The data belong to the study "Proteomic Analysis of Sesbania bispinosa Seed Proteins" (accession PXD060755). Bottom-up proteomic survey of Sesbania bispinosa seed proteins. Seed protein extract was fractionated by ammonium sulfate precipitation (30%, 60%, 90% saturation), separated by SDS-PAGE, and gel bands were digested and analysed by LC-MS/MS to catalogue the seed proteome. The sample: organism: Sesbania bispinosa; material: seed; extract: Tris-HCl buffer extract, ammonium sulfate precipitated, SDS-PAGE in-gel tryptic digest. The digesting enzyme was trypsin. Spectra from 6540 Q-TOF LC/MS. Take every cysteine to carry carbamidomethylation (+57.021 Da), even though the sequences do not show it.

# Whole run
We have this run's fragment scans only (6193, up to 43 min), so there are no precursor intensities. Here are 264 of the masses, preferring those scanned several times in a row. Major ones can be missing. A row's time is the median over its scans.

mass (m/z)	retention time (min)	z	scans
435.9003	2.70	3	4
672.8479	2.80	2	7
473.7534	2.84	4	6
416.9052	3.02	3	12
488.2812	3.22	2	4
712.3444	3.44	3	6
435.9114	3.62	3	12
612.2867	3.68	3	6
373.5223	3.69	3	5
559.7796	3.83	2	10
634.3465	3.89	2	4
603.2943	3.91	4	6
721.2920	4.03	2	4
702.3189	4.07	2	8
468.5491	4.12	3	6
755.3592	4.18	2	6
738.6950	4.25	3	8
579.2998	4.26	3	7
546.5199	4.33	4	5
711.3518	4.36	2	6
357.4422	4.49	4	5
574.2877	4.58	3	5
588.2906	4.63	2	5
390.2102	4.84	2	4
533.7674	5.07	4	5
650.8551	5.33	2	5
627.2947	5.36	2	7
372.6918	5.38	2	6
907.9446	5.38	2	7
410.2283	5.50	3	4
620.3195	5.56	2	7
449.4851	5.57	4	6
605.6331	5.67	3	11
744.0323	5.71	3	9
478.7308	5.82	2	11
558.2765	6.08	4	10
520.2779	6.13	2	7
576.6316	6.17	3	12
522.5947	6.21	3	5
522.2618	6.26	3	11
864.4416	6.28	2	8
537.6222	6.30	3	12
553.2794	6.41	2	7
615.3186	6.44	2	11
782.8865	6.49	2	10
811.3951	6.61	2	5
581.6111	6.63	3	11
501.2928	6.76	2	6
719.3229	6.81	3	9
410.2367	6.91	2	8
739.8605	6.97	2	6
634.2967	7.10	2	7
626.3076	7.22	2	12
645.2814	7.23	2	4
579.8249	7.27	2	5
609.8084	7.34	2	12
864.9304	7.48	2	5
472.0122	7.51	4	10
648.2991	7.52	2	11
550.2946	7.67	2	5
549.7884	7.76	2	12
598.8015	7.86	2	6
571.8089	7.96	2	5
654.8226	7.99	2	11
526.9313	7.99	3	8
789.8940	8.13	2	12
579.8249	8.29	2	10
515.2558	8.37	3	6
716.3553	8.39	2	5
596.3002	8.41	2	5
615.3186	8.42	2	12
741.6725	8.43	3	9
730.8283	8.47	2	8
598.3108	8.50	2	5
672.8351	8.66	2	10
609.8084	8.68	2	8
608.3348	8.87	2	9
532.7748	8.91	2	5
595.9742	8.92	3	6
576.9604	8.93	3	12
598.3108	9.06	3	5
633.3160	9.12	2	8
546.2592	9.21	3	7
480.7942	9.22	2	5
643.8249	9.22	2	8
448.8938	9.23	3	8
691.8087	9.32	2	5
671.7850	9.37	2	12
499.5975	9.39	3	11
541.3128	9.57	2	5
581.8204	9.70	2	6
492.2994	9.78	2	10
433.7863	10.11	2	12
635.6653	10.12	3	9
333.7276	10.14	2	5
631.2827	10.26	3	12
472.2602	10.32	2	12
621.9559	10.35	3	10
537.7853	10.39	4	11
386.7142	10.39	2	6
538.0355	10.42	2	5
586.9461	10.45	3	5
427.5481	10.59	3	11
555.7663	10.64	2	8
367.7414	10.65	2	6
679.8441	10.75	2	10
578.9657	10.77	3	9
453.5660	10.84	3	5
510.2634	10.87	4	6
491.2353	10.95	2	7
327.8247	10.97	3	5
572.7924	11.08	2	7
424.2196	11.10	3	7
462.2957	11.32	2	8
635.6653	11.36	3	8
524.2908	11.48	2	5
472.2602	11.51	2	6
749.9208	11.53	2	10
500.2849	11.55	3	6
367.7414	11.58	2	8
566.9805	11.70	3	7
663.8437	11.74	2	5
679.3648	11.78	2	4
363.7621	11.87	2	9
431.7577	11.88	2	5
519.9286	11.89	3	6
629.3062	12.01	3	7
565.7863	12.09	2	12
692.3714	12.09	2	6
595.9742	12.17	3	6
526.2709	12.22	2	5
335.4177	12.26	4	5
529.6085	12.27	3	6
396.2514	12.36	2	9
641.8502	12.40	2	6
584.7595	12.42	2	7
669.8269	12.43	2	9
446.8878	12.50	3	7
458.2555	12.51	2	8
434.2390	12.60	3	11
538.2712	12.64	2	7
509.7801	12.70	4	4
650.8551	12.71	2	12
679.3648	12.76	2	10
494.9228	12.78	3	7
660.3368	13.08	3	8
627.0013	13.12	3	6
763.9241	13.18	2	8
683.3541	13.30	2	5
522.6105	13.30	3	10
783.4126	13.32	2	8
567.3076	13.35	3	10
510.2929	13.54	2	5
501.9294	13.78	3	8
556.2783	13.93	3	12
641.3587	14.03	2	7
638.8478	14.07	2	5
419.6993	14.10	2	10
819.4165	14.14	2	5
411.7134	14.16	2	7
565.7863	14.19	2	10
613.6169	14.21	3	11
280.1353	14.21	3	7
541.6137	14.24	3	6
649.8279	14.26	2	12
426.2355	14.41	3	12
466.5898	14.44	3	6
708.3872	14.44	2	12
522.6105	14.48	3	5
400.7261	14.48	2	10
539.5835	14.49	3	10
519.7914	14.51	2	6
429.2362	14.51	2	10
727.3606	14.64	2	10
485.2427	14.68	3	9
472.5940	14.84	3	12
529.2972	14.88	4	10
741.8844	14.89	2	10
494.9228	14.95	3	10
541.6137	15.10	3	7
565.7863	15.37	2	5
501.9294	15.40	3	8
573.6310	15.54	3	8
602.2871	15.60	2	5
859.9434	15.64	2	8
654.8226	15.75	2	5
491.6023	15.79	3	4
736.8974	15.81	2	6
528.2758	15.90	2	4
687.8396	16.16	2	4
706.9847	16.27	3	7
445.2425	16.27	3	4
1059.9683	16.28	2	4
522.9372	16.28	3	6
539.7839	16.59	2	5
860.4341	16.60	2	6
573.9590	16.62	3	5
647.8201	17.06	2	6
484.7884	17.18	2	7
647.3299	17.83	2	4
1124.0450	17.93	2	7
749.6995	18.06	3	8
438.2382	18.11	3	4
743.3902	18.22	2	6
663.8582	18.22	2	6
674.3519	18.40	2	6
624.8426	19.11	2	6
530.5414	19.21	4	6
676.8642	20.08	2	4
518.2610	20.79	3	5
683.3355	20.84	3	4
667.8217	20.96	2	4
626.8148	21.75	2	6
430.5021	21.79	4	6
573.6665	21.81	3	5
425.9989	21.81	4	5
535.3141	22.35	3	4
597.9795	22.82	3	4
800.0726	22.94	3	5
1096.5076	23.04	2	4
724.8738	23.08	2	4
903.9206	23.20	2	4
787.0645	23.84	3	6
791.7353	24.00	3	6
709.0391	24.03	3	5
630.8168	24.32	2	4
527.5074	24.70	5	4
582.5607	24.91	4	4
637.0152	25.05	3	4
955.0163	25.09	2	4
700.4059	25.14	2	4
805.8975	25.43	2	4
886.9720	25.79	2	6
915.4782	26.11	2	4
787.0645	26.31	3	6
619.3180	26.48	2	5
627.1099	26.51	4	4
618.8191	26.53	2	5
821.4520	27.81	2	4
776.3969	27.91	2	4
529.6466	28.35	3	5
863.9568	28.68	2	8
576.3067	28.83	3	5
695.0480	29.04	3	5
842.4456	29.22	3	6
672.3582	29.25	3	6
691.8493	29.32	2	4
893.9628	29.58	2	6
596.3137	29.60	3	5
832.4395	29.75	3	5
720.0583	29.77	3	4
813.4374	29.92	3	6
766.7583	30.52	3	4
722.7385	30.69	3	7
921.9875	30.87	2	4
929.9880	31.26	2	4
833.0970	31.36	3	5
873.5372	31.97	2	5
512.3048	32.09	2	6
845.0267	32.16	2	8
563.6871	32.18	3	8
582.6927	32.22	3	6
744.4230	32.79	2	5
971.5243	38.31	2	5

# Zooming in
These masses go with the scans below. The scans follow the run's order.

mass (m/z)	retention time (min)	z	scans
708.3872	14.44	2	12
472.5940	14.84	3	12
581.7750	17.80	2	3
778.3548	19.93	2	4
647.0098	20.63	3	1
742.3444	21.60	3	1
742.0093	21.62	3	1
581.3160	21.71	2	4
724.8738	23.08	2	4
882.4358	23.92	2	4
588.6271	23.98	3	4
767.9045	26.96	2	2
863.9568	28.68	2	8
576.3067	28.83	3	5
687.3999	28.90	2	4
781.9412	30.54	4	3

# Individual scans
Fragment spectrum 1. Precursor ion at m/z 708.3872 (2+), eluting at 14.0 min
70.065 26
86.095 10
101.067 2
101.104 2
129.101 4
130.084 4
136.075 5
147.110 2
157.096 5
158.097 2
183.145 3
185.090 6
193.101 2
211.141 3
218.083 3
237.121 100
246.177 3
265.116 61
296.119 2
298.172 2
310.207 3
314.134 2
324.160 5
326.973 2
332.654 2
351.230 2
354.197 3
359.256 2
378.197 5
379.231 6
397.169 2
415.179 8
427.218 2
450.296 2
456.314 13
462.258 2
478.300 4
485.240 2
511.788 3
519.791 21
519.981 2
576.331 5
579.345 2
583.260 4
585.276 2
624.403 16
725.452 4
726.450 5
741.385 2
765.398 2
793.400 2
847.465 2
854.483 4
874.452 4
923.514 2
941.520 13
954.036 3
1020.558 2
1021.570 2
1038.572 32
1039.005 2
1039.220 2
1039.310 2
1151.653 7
Sequence: TYLPSETPAPLVK
Estimated probability: 0.99
Assignments:
ion	m/z
a(2)	237.12
b(2)	265.12
y(10)	1038.57
imm(P)	70.07
y(10)(2+)	519.79
y(6)	624.40
y(4)	456.31
y(9)	941.52
imm(L/I)	86.10
internal PSET	415.18
y(11)	1151.65
internal PS	185.09
internal PAPL	379.23
internal PS-CO	157.10
b(3)	378.20
imm(Y)	136.08
y(11)(2+)	576.33
y(1)-H2O	129.10
y(8)	854.48
y(1)-NH3	130.08
y(7)	725.45
internal PAPLV	478.30
internal PSETPA	583.26
internal PLV	310.21
internal LP-CO	183.15
y(2)	246.18
internal LP	211.14
internal PSE-H2O	296.12
y(9)-H2O	923.51
internal PSE	314.13
y(9)-H2O(2+)	462.26
y(10)-H2O M+1	1021.57
y(10)-H2O	1020.56
internal LPS	298.17
y(3)	359.26
internal LPSE	427.22
imm(K)	101.10
y(1)	147.11
internal PS-CO M+1	158.10

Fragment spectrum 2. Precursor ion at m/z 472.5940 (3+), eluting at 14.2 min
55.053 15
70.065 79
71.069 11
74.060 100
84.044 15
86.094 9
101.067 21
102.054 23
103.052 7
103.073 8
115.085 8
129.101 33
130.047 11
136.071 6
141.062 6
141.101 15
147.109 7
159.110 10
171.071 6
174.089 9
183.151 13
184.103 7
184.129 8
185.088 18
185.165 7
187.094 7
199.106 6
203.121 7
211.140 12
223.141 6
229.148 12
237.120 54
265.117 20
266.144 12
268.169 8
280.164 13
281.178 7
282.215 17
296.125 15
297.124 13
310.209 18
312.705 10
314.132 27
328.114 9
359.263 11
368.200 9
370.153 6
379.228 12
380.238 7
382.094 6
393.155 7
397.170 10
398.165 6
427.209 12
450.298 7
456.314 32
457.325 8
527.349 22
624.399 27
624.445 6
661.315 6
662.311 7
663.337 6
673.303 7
Same neutral mass as scan 1, at another charge and at about the same time. Shared peaks include that scan's b(2), y(1), y(3), y(4) and y(6).
Sequence: TYLPSETPAPLVK
Estimated probability: 0.99
Assignments:
ion	m/z
y(1)(2+)	74.06
imm(P)	70.07
a(2)	237.12
y(1)-H2O	129.10
y(4)	456.31
internal PSE	314.13
y(6)	624.40
imm(E)	102.05
y(5)	527.35
b(2)	265.12
internal PLV	310.21
internal PS	185.09
internal PSE-H2O	296.13
imm(E-H2O)	84.04
internal LP-CO	183.15
y(2)-NH3	229.15
internal LP	211.14
internal LPSE	427.21
internal PAPL	379.23
internal PAP	266.14
imm(P) M+1	71.07
y(3)	359.26
y(6)(2+)	312.71
imm(L/I)	86.09
y(4) M+1	457.33
y(1)	147.11
b(6)-H2O	673.30
internal TP	199.11

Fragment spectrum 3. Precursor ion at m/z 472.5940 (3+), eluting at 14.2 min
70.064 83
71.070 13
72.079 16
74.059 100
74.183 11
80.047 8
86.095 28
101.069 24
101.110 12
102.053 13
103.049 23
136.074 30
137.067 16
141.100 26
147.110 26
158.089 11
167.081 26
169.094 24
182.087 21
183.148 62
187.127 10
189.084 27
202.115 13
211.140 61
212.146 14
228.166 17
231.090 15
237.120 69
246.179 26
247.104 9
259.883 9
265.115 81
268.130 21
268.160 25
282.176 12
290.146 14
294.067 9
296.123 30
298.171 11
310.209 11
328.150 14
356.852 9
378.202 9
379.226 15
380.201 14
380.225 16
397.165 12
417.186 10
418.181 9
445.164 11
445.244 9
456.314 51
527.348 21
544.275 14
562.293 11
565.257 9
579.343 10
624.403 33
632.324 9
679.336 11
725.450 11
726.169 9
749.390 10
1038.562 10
Same precursor as scan 2 and at about the same time. Recurring here: that scan's b(2), y(1), y(1)(2+), y(4), y(5) and y(6).
Sequence: TYLPSETPAPLVK
Estimated probability: 0.99
Assignments:
ion	m/z
y(1)(2+)	74.06
imm(P)	70.06
b(2)	265.12
a(2)	237.12
internal LP-CO	183.15
internal LP	211.14
y(4)	456.31
y(6)	624.40
imm(Y)	136.07
imm(L/I)	86.10
y(1)	147.11
y(2)	246.18
internal PA-CO	141.10
internal PA	169.09
y(5)	527.35
y(2)-H2O	228.17
imm(V)	72.08
internal PAPL	379.23
internal ETP	328.15
internal LP M+1	212.15
b(5)-H2O	544.28
imm(E)	102.05
internal APL	282.18
internal PLV	310.21
b(5)	562.29
y(7)	725.45
internal LPS	298.17
y(10)	1038.56
b(2)-H2O	247.10
b(3)	378.20

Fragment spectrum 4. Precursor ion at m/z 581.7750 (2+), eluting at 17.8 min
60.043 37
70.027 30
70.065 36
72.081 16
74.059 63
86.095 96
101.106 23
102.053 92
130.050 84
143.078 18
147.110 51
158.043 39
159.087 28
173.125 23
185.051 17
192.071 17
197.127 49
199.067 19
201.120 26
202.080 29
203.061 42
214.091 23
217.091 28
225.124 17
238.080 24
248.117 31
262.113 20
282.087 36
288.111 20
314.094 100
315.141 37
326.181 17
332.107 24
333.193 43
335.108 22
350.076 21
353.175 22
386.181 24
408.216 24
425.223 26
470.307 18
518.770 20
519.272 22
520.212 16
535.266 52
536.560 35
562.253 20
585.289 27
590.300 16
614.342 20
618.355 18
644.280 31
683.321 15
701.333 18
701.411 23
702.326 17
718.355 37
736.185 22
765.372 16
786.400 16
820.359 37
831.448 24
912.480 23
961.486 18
Sequence: DSELQAWWK
Estimated probability: 0.99
Assignments:
ion	m/z
b(3)-H2O	314.09
imm(L/I)	86.10
imm(E)	102.05
y(1)	147.11
y(2)	333.19
b(2)	203.06
imm(S)	60.04
y(5)	718.36
b(6)	644.28
imm(W)	159.09
internal QAW	386.18
y(6)	831.45
b(3)	332.11
imm(K)	101.11
y(3)	519.27
y(5)-NH3	701.33
y(5)-NH3 M+1	702.33
b(2)-H2O	185.05
y(4)	590.30

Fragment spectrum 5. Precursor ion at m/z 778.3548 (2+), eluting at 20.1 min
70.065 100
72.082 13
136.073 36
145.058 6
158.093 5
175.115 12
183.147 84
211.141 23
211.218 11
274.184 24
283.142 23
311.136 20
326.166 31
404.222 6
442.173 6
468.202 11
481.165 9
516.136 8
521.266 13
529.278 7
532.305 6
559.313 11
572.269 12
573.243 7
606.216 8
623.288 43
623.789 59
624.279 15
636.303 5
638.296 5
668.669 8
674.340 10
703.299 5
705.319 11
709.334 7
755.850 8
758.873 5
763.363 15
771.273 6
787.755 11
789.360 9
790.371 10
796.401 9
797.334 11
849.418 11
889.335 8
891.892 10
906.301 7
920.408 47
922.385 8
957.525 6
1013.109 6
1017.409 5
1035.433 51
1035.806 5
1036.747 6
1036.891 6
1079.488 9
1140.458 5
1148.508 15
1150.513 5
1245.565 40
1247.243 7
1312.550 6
Sequence: FYPIDMDDGVEVR
Estimated probability: 0.99
Assignments:
ion	m/z
imm(P)	70.07
internal PI-CO	183.15
y(11)(2+) M+1	623.79
y(9)	1035.43
y(8)	920.41
y(11)(2+)	623.29
y(11)	1245.57
imm(Y)	136.07
internal PID	326.17
y(2)	274.18
a(2)	283.14
internal PI	211.14
b(2)	311.14
y(10)	1148.51
b(4)	521.27
imm(V)	72.08
y(1)	175.12
y(5)	559.31
y(6)	674.34
y(7)	789.36
y(1)-NH3	158.09
b(5)	636.30
y(9)-H2O	1017.41

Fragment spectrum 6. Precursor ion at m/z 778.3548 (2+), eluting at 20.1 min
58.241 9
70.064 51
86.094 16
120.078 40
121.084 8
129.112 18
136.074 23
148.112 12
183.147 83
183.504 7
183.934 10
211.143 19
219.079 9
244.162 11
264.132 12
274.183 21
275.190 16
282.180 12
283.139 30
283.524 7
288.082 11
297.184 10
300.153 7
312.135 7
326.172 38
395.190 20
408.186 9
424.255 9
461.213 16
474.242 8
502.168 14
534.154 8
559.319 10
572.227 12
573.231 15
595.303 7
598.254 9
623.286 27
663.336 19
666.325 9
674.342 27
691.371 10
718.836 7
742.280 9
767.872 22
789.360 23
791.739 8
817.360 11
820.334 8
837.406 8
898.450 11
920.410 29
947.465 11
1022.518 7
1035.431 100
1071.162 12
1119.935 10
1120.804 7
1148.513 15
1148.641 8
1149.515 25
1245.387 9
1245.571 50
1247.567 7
The same precursor as scan 5 and at about the same time. The peaks in common include that scan's y(5), y(6), y(7), y(8), y(9), y(10), y(11) and y(11)(2+).
Sequence: FYPIDMDDGVEVR
Estimated probability: 0.99
Assignments:
ion	m/z
y(9)	1035.43
internal PI-CO	183.15
imm(P)	70.06
y(11)	1245.57
a(1)	120.08
internal PID	326.17
a(2)	283.14
y(8)	920.41
y(11)(2+)	623.29
y(6)	674.34
imm(Y)	136.07
y(7)	789.36
y(2)	274.18
y(7)(2+)	395.19
internal PI	211.14
imm(R)	129.11
imm(L/I)	86.09
y(10)	1148.51
internal PIDMD	572.23
internal DDG	288.08
y(5)	559.32
b(3)	408.19
a(1) M+1	121.08

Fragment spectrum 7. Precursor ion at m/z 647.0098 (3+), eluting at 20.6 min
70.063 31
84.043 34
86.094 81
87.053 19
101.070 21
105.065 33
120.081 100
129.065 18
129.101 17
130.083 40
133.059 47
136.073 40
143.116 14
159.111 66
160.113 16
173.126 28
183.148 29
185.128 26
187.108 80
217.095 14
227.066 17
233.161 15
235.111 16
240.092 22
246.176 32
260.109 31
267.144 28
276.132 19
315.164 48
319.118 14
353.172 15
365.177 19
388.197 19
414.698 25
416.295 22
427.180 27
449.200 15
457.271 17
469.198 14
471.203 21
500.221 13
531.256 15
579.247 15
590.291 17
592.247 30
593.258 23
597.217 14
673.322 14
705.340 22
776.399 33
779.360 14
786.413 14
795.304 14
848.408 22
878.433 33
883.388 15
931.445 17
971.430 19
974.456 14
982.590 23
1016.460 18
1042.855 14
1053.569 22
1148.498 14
Sequence: SVGADVEIADGERLPLAVK
Estimated probability: 0.90
Assignments:
ion	m/z
imm(L/I)	86.09
b(2)	187.11
y(3)(2+)	159.11
b(4)	315.16
y(1)-NH3	130.08
imm(E-H2O)	84.04
y(2)	246.18
imm(P)	70.06
y(9)	982.59
y(1)-H2O	129.10

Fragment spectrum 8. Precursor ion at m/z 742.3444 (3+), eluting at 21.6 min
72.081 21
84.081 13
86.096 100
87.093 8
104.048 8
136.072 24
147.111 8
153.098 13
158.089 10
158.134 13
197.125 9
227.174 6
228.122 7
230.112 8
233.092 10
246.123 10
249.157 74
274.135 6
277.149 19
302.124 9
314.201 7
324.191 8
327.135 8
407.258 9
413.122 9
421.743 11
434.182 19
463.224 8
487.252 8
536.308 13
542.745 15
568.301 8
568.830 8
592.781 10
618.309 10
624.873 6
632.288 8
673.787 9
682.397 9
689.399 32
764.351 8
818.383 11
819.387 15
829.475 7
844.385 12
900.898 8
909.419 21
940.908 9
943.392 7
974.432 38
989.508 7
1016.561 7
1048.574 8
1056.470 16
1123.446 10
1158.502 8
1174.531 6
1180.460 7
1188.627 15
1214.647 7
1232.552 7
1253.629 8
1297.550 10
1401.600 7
Sequence: LYMEARPMEDGLAEAIDDGK picked at isotope +1
Estimated probability: 0.90
Assignments:
ion	m/z
imm(L/I)	86.10
a(2)	249.16
y(18)(2+)	974.43
imm(Y)	136.07
y(4)	434.18
b(2)	277.15
y(8) M+1	819.39
imm(K-NH3)	84.08
y(16)(2+)	844.39
y(8)	818.38
y(6)	618.31
y(3)-NH3	302.12
y(13)-NH3(2+)	673.79
imm(M)	104.05
b(6)	764.35
y(1)	147.11
y(12)	1232.55
y(5)(2+)	274.14

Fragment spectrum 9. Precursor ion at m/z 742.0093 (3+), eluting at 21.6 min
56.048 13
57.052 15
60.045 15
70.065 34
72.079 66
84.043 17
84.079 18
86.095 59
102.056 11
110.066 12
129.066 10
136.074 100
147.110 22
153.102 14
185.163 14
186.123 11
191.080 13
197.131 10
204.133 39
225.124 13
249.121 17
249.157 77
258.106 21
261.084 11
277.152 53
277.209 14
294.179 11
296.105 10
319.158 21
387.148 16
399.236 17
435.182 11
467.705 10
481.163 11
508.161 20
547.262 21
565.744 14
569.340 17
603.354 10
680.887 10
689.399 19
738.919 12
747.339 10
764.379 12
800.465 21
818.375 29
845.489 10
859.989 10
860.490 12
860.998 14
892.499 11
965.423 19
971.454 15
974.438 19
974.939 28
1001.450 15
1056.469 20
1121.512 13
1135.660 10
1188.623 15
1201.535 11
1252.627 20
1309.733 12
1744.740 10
Sequence: LYMEARPMEDGLAEAIDDGK
Estimated probability: 0.90
Assignments:
ion	m/z
imm(Y)	136.07
a(2)	249.16
imm(L/I)	86.10
b(2)	277.15
y(2)	204.13
imm(P)	70.07
y(8)	818.38
y(18)(2+) M+1	974.94
y(1)	147.11
y(3)	319.16
y(5)	547.26
y(18)(2+)	974.44
y(18)-H2O(2+)	965.42
imm(K-NH3)	84.08
imm(E-H2O)	84.04
y(10)-NH3	971.45
b(9)	1121.51
b(6)	764.38
imm(E)	102.06
internal ME	261.08
y(2)-H2O	186.12
y(7)	747.34

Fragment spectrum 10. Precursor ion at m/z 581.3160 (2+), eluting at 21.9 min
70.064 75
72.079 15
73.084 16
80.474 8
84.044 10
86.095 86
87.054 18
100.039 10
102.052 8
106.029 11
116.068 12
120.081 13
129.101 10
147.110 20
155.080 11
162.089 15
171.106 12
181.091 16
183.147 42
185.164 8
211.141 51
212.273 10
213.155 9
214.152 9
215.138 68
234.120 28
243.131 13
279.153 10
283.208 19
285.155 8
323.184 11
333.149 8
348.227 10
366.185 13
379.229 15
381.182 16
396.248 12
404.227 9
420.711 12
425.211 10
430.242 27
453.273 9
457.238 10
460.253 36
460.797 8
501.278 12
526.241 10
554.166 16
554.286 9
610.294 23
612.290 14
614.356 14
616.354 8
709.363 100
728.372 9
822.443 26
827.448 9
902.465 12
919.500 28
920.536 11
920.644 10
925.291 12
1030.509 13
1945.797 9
Sequence: LEPLVANFMK
Estimated probability: 0.95
Assignments:
ion	m/z
y(6)	709.36
imm(L/I)	86.10
imm(P)	70.06
a(2)	215.14
internal PL	211.14
internal PL-CO	183.15
y(8)(2+)	460.25
y(8)	919.50
y(7)	822.44
y(5)	610.29
y(1)	147.11
imm(N)	87.05
imm(V)	72.08
imm(F)	120.08
b(2)	243.13
y(8)-NH3	902.47
y(3)	425.21
y(1)-H2O	129.10
imm(E-H2O)	84.04
b(4)	453.27
internal LV	213.16
internal VAN	285.16
internal LV-CO	185.16
internal ANF	333.15
imm(E)	102.05

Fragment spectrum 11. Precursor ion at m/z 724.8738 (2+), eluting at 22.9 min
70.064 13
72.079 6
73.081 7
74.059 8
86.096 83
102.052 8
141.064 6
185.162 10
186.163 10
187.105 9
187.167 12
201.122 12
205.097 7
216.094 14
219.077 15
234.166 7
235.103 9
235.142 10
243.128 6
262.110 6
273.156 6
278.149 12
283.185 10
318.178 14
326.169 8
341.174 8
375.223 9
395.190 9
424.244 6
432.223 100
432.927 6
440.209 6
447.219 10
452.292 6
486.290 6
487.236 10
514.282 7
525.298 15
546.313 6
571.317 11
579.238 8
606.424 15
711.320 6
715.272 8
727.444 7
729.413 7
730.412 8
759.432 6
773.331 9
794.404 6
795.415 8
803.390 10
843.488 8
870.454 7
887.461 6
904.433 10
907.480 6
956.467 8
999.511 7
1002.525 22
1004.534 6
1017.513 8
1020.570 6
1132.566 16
Sequence: FGLEGGETLIPGMK
Estimated probability: 0.98
Assignments:
ion	m/z
y(4)	432.22
imm(L/I)	86.10
y(10)	1002.53
b(3)	318.18
imm(P)	70.06
y(2)	278.15
b(4)	447.22
b(9)	904.43
b(8)-H2O	773.33
imm(T)	74.06
b(10)	1017.51
imm(E)	102.05
b(10)-H2O	999.51
b(2)	205.10
y(7)	759.43
internal LE	243.13

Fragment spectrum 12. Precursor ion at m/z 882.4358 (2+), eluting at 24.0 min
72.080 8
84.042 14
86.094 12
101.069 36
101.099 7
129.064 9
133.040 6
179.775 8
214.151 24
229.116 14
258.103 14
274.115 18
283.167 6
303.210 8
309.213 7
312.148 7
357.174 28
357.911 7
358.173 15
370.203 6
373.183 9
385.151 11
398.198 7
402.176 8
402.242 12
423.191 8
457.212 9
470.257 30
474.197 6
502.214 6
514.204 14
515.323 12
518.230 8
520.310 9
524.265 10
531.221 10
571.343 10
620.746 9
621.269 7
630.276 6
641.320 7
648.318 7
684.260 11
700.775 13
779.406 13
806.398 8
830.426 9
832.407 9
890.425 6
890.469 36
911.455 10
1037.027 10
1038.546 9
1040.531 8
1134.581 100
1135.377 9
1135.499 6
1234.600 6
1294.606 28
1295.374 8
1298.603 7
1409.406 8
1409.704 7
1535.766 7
Sequence: VEQLCPFPYDLVQR
Estimated probability: 0.99
Assignments:
ion	m/z
y(9)	1134.58
y(7)	890.47
imm(Q)	101.07
b(4)	470.26
b(3)	357.17
y(10)	1294.61
b(3) M+1	358.17
imm(E-H2O)	84.04
b(2)	229.12
y(3)	402.24
y(4)	515.32
imm(L/I)	86.09
internal EQLC	531.22
internal QLC	402.18
imm(V)	72.08
internal LCPF	518.23
y(12)	1535.77
b(5)	630.28
internal CPFP	502.21
imm(C(cam))	133.04

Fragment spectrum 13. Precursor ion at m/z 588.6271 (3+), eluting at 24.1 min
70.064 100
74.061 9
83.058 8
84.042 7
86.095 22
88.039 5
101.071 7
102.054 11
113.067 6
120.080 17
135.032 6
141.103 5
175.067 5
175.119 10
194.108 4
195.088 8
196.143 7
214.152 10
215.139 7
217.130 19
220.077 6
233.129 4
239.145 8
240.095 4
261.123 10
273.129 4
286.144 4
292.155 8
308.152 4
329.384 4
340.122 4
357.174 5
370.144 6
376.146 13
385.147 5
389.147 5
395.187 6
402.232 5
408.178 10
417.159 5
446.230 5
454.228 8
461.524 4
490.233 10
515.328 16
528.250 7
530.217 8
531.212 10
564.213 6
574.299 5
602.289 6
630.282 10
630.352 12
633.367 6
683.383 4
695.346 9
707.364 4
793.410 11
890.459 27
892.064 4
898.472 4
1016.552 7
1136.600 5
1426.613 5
Same neutral mass as scan 12, at another charge and at about the same time. The peaks in common include that scan's b(3), b(5), y(3), y(4) and y(7).
Sequence: VEQLCPFPYDLVQR
Estimated probability: 0.99
Assignments:
ion	m/z
imm(P)	70.06
y(7)	890.46
imm(L/I)	86.10
imm(F)	120.08
y(4)	515.33
internal PYD	376.15
y(5)	630.35
y(6)	793.41
imm(E)	102.05
internal EQLC	531.21
internal PY	261.12
y(1)	175.12
b(5)	630.28
y(11)-H2O(2+)	695.35
imm(E-H2O)	84.04
imm(Q)	101.07
a(5)	602.29
imm(D)	88.04
b(3)	357.17
y(3)	402.23
internal PY-CO	233.13
y(2)-NH3	286.14

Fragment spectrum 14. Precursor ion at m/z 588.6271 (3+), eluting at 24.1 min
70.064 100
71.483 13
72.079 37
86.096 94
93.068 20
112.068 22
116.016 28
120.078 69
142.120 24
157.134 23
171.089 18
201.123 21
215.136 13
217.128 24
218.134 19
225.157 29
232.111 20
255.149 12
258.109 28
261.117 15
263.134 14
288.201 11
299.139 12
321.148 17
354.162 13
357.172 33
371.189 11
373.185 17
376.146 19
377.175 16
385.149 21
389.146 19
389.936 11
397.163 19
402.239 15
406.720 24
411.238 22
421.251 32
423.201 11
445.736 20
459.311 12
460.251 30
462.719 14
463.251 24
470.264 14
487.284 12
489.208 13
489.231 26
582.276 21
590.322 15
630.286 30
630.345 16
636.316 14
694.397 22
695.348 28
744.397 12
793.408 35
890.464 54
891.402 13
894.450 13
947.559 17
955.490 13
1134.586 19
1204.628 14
Same precursor as scan 13 and at about the same time. The peaks in common include scan 13's b(3), b(5), y(3), y(5), y(6) and y(7).
Sequence: VEQLCPFPYDLVQR
Estimated probability: 0.99
Assignments:
ion	m/z
imm(P)	70.06
imm(L/I)	86.10
imm(F)	120.08
y(7)	890.46
imm(V)	72.08
y(6)	793.41
b(3)	357.17
b(5)	630.29
y(11)-H2O(2+)	695.35
internal PYDL	489.23
a(2)	201.12
y(7)(2+)	445.74
y(9)	1134.59
internal PYD	376.15
y(5)	630.35
y(3)	402.24
b(4)	470.26
internal EQL	371.19

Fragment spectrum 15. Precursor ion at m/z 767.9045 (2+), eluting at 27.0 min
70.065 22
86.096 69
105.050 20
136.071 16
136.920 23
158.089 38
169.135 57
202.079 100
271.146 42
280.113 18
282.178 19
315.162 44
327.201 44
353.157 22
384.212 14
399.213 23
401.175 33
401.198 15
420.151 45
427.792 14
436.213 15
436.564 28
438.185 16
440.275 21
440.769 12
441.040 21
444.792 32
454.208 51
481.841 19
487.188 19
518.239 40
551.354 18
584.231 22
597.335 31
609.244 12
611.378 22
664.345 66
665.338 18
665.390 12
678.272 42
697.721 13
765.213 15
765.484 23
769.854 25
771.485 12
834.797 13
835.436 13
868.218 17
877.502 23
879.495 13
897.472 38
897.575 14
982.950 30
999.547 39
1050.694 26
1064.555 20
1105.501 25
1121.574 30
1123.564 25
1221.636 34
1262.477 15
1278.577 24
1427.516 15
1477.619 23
Sequence: SNLVGMGIVPLCFK
Estimated probability: 0.90
Assignments:
ion	m/z
b(2)	202.08
imm(L/I)	86.10
y(5)	664.35
y(3)	454.21
b(3)	315.16
internal NLV	327.20
internal PLCF	518.24
y(10)	1121.57
imm(P)	70.07
y(9)	1064.56
y(5) M+1	665.34

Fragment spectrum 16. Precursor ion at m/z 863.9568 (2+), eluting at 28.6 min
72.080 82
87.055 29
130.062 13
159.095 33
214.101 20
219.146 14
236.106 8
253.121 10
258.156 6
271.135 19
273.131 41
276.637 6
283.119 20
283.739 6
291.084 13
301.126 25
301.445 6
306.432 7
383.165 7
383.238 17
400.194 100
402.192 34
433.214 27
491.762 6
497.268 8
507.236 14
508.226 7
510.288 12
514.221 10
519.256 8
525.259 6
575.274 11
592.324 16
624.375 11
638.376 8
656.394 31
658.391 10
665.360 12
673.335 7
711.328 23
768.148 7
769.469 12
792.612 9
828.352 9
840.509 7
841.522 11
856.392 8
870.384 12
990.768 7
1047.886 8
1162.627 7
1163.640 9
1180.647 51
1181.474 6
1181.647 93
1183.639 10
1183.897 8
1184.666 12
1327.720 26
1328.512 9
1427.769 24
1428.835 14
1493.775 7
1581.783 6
Sequence: NWVFPDQALPADLIK
Estimated probability: 0.90
Assignments:
ion	m/z
b(3)	400.19
imm(V)	72.08
y(11)	1180.65
a(2)	273.13
y(6)	656.39
a(1)	87.06
internal WVF	433.21
y(12)	1327.72
b(2)	301.13
b(2)-H2O	283.12
internal PADLI	510.29
y(7)	769.47
y(11)-H2O M+1	1163.64
y(6)-H2O	638.38
y(8)	840.51
y(11)-H2O	1162.63
b(3)-NH3	383.17
internal PDQAL	525.26

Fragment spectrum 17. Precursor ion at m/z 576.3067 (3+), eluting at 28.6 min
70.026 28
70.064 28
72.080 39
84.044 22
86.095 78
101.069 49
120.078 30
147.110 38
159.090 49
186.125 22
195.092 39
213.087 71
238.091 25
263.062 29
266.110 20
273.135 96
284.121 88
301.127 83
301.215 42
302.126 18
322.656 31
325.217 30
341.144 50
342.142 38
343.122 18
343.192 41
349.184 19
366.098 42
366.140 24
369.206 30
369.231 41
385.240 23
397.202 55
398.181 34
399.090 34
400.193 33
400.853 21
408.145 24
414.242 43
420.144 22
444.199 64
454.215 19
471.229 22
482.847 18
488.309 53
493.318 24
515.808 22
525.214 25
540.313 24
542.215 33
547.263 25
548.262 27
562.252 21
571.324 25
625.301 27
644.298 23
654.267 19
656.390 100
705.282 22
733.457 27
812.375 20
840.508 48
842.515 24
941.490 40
The same neutral mass as scan 16, in a different charge state and at about the same time. Recurring here: that scan's b(2), b(3), y(6) and y(8).
Sequence: NWVFPDQALPADLIK
Estimated probability: 0.99
Assignments:
ion	m/z
y(6)	656.39
a(2)	273.14
internal PAD	284.12
b(2)	301.13
imm(L/I)	86.10
internal LPAD	397.20
y(4)	488.31
internal PDQ	341.14
imm(Q)	101.07
imm(W)	159.09
y(8)	840.51
imm(V)	72.08
y(1)	147.11
b(3)	400.19
imm(F)	120.08
imm(P)	70.06
b(4)	547.26
y(7)(2+)	385.24
imm(Q-NH3)	84.04
b(2) M+1	302.13

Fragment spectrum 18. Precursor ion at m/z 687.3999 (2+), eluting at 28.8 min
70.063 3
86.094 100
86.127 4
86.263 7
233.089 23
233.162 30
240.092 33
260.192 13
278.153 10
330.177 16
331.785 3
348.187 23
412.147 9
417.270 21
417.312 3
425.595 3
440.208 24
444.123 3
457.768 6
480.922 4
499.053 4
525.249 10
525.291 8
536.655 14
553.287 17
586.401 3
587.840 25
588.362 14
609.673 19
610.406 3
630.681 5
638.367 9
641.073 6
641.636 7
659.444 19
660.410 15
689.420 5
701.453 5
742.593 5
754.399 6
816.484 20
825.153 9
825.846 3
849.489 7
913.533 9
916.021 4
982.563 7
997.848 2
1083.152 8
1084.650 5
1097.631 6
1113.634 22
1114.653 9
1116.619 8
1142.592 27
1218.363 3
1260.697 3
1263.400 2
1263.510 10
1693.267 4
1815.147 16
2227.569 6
Sequence: IFSLPDLNLITK
Estimated probability: 0.98
Assignments:
ion	m/z
imm(L/I)	86.09
a(2)	233.16
internal PDLN	440.21
b(3)	348.19
y(10)	1113.63
y(7)	816.48
internal PDLNL	553.29
b(3)-H2O	330.18
y(5)	588.36
y(10) M+1	1114.65
y(8)	913.53
y(6)	701.45
imm(P)	70.06
y(11)	1260.70

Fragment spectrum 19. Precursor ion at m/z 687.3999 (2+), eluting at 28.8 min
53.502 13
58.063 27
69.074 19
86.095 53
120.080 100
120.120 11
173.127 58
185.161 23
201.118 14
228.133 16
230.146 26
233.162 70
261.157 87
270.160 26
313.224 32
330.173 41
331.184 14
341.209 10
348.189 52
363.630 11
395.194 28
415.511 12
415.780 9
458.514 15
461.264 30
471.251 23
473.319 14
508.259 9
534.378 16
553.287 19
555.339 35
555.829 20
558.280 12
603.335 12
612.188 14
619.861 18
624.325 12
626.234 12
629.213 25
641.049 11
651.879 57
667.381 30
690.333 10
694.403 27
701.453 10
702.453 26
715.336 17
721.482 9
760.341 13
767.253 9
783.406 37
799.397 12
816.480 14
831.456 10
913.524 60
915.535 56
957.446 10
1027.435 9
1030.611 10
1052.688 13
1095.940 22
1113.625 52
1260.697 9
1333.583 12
The same precursor as scan 18 and at about the same time. Recurring here: that scan's b(3), y(6), y(7), y(8), y(10) and y(11).
Sequence: IFSLPDLNLITK
Estimated probability: 0.99
Assignments:
ion	m/z
imm(F)	120.08
b(2)	261.16
a(2)	233.16
y(8)	913.52
imm(L/I)	86.10
b(3)	348.19
y(10)	1113.63
b(3)-H2O	330.17
b(4)	461.26
y(2)-H2O	230.15
internal PDLNL	553.29
y(7)	816.48
internal LNL	341.21
y(6)	701.45
y(11)	1260.70

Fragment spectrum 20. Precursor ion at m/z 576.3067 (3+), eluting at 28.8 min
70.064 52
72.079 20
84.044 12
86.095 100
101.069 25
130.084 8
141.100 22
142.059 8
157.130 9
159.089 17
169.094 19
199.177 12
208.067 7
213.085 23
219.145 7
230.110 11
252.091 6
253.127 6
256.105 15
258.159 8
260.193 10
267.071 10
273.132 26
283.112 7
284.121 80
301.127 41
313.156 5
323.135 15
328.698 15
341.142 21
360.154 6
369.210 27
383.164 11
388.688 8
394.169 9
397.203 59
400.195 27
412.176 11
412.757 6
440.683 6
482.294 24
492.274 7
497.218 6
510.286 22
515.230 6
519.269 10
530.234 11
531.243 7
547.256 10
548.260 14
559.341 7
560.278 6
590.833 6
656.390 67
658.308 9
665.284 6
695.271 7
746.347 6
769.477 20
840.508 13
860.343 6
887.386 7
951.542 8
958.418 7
Same precursor as scan 17 and at about the same time. Recurring here: that scan's b(2), b(3), b(4), y(6) and y(8).
Sequence: NWVFPDQALPADLIK
Estimated probability: 0.99
Assignments:
ion	m/z
imm(L/I)	86.10
internal PAD	284.12
y(6)	656.39
internal LPAD	397.20
imm(P)	70.06
b(2)	301.13
b(3)	400.20
a(2)	273.13
imm(Q)	101.07
internal PD	213.09
internal PA-CO	141.10
internal PADLI	510.29
internal PDQ	341.14
imm(V)	72.08
y(7)	769.48
internal PA	169.09
imm(W)	159.09
y(6)(2+)	328.70
y(8)	840.51
imm(Q-NH3)	84.04
internal PDQA	412.18
b(4)-NH3	530.23
b(3)-NH3	383.16
b(4)	547.26
a(4)	519.27
y(2)	260.19
y(1)-NH3	130.08
y(9)-NH3	951.54
b(4)-NH3 M+1	531.24
b(8)	958.42
b(7)	887.39
b(2)-H2O	283.11
y(5)	559.34
internal FPD	360.15
y(11)(2+)	590.83

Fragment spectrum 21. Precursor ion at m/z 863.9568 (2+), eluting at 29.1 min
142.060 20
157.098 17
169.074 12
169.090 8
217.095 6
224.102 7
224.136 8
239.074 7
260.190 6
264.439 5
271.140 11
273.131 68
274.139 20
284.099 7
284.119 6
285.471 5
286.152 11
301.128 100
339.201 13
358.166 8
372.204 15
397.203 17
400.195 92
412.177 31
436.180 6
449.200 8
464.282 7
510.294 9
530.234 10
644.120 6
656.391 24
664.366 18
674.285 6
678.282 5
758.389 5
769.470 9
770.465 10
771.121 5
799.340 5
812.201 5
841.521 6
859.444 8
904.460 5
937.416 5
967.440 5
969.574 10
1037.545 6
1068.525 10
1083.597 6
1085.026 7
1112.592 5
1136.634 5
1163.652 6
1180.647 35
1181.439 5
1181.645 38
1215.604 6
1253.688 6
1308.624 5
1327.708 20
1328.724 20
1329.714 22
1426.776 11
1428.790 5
The same precursor as scan 16. The peaks in common include scan 16's b(2), b(3), y(6), y(7), y(11) and y(12).
Sequence: NWVFPDQALPADLIK
Estimated probability: 0.99
Assignments:
ion	m/z
b(2)	301.13
b(3)	400.20
a(2)	273.13
y(11) M+1	1181.65
y(11)	1180.65
internal PDQA	412.18
y(6)	656.39
y(12) M+2	1329.71
a(2) M+1	274.14
y(12) M+1	1328.72
y(12)	1327.71
y(12)(2+)	664.37
internal LPAD	397.20
a(3)	372.20
y(13)	1426.78
internal WV	286.15
b(4)-NH3	530.23
y(7)	769.47
internal PADLI	510.29
b(2)-NH3	284.10
internal PAD	284.12
y(2)	260.19
y(10)	1083.60

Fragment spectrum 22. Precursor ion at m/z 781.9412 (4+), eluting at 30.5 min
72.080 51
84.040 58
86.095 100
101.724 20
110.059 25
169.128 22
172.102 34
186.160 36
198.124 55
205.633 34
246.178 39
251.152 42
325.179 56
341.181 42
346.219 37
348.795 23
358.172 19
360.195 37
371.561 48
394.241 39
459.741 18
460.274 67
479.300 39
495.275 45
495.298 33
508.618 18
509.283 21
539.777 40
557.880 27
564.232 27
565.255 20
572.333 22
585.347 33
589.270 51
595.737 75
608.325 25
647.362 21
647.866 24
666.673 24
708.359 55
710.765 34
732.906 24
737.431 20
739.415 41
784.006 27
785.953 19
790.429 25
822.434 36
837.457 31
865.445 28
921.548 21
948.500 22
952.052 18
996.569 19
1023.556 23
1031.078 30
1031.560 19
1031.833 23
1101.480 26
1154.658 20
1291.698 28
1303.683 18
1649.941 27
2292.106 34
Sequence: QAIVDKNPVVASAALVSGIHLLQTNPEIVK
Estimated probability: 0.75
Runners-up: QAIVDKNPVVASAALVSGIHILQTNPEIVK (prob. 0.15)
The I/L forms fit the peaks equally well.
Assignments under the best match:
ion	m/z
imm(L/I)	86.10
imm(V)	72.08
b(15)(2+)	739.42
y(2)	246.18
b(4)-H2O	394.24
a(2)	172.10
y(5)	585.35
y(20)(2+)	1031.08
y(11)	1291.70
b(13)(2+) M+1	647.87
y(9)-H2O	1023.56
b(9)-NH3	948.50
b(13)(2+)	647.36
b(5)-H2O	509.28
y(10)	1154.66
internal DKN	358.17
y(18)(2+)	952.05

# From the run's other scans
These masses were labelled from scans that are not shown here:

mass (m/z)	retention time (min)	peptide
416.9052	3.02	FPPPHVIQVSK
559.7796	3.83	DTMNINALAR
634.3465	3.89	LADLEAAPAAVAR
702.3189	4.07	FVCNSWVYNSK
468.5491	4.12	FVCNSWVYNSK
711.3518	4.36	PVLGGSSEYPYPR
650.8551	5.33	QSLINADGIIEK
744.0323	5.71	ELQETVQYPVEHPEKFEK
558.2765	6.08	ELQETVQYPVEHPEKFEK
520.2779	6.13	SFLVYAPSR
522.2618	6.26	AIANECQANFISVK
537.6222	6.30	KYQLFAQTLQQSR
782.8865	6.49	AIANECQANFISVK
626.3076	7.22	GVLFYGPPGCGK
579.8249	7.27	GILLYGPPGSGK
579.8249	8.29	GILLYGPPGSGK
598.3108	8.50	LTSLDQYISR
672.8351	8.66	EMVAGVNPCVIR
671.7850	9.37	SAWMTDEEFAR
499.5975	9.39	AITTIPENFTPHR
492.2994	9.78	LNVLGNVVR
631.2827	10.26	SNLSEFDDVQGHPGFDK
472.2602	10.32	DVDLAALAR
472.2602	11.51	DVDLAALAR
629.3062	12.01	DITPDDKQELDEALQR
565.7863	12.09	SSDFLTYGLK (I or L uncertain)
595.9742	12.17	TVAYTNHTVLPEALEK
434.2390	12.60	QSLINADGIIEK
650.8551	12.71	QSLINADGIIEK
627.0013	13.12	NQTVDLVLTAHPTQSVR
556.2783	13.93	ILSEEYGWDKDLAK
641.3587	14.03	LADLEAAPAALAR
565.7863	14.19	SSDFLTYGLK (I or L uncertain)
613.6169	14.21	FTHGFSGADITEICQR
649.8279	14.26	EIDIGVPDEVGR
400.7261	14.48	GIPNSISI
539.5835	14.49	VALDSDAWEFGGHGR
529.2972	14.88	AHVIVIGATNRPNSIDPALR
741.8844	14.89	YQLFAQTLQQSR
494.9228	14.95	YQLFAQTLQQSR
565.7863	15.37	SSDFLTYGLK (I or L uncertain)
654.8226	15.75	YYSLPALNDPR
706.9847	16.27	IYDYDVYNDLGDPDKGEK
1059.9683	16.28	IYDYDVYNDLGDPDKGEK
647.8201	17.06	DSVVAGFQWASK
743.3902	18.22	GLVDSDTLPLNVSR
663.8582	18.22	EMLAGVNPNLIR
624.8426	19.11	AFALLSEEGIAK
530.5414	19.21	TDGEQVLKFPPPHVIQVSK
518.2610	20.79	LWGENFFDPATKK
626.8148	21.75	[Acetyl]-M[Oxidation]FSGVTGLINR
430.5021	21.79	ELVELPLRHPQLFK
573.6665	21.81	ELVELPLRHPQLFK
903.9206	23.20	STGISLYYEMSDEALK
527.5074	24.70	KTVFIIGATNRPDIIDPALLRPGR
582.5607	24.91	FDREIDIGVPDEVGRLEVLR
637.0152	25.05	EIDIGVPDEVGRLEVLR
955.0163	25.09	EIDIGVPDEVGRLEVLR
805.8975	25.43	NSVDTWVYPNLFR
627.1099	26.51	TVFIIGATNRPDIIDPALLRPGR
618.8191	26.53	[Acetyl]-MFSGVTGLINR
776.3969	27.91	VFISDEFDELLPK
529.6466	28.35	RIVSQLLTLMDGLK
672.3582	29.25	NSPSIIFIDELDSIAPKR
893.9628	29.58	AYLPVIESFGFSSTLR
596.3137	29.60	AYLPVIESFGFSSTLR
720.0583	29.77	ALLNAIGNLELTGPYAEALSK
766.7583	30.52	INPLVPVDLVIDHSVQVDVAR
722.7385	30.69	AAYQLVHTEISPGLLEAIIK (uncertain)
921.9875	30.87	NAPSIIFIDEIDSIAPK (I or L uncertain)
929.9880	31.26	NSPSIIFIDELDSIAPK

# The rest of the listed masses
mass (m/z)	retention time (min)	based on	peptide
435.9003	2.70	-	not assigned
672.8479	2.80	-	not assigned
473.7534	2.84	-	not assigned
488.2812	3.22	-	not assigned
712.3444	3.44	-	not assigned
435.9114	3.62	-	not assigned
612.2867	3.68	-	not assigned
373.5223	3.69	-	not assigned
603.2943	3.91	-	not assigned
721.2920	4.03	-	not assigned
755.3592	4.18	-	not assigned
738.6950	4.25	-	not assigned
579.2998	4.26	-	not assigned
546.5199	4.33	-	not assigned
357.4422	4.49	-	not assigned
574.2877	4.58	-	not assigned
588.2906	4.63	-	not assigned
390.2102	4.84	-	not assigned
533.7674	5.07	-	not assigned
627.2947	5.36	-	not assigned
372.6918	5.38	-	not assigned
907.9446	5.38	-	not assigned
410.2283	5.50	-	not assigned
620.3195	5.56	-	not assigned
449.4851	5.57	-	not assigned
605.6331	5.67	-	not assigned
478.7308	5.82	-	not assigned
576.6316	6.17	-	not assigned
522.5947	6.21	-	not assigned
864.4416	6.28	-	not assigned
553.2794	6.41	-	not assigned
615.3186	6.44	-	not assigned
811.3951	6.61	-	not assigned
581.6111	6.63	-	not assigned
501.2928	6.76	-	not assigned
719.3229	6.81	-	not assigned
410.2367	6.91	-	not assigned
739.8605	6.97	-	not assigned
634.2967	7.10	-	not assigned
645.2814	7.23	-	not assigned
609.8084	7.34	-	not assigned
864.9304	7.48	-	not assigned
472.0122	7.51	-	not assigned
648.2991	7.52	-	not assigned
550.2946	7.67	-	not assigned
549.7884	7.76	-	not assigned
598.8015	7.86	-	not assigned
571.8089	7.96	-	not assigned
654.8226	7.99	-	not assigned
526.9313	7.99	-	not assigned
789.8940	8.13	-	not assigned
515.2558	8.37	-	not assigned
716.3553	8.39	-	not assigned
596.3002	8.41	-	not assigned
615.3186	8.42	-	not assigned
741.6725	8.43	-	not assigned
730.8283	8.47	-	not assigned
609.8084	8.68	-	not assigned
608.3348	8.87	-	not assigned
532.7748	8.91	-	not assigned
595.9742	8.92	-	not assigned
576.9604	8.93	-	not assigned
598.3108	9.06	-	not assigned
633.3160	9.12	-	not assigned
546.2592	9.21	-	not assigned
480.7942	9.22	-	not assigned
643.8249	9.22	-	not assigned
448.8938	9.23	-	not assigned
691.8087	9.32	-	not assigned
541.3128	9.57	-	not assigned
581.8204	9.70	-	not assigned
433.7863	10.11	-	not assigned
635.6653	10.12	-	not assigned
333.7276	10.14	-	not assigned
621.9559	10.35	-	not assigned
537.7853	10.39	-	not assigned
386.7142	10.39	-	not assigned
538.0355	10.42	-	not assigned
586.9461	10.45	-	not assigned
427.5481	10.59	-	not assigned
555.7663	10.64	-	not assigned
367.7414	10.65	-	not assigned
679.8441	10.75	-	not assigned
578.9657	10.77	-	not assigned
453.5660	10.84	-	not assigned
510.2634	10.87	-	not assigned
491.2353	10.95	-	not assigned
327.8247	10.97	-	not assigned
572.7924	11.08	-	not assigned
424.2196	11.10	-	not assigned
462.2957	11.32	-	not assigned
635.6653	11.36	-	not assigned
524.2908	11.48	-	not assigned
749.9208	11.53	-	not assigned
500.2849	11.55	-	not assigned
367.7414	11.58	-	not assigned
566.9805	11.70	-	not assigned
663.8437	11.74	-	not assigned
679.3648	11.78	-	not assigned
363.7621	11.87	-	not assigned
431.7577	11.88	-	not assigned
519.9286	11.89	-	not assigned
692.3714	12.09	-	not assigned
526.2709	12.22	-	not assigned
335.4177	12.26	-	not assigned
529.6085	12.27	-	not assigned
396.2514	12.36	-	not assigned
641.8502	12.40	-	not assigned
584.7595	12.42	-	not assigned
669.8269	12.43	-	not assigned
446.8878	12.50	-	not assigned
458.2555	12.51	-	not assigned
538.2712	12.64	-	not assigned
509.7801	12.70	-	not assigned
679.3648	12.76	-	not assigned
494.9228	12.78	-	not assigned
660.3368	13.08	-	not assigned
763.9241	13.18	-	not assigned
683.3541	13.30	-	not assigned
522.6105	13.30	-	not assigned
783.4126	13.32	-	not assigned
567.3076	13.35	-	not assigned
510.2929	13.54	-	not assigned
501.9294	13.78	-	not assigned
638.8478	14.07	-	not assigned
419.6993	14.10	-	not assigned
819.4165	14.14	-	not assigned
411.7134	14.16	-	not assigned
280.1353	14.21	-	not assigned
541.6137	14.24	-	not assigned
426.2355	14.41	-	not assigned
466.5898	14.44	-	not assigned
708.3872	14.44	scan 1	TYLPSETPAPLVK
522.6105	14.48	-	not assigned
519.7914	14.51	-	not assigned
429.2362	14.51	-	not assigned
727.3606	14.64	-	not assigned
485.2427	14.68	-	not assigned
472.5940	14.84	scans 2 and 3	TYLPSETPAPLVK
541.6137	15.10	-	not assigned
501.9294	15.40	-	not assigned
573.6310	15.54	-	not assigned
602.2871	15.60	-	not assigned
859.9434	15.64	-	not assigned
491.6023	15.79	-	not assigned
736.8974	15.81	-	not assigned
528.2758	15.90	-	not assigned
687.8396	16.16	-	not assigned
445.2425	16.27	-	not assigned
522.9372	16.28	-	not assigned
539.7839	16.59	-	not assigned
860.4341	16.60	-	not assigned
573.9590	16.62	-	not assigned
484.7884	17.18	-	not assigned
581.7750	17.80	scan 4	DSELQAWWK
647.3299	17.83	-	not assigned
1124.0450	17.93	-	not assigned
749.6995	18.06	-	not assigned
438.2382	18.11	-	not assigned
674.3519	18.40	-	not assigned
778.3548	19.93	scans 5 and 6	FYPIDMDDGVEVR
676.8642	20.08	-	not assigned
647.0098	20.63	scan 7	SVGADVEIADGERLPLAVK
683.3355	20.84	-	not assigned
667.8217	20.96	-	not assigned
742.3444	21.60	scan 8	LYMEARPMEDGLAEAIDDGK picked at isotope +1
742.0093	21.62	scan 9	LYMEARPMEDGLAEAIDDGK
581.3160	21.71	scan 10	LEPLVANFMK
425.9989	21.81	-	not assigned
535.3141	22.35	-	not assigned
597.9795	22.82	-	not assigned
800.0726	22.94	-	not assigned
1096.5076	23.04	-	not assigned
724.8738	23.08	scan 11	FGLEGGETLIPGMK
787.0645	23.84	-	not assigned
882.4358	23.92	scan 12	VEQLCPFPYDLVQR
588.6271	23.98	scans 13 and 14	VEQLCPFPYDLVQR
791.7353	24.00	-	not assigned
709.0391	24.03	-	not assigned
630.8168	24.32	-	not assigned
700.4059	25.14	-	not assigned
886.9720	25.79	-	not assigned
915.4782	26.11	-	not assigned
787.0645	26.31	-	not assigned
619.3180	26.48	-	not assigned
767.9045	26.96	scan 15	SNLVGMGIVPLCFK
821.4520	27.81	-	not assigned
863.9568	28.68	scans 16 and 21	NWVFPDQALPADLIK
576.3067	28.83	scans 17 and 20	NWVFPDQALPADLIK
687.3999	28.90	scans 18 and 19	IFSLPDLNLITK
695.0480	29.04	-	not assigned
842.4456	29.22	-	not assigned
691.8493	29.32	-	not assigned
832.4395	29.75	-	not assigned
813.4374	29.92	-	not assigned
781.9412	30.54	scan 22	QAIVDKNPVVASAALVSGIHLLQTNPEIVK (I or L uncertain)
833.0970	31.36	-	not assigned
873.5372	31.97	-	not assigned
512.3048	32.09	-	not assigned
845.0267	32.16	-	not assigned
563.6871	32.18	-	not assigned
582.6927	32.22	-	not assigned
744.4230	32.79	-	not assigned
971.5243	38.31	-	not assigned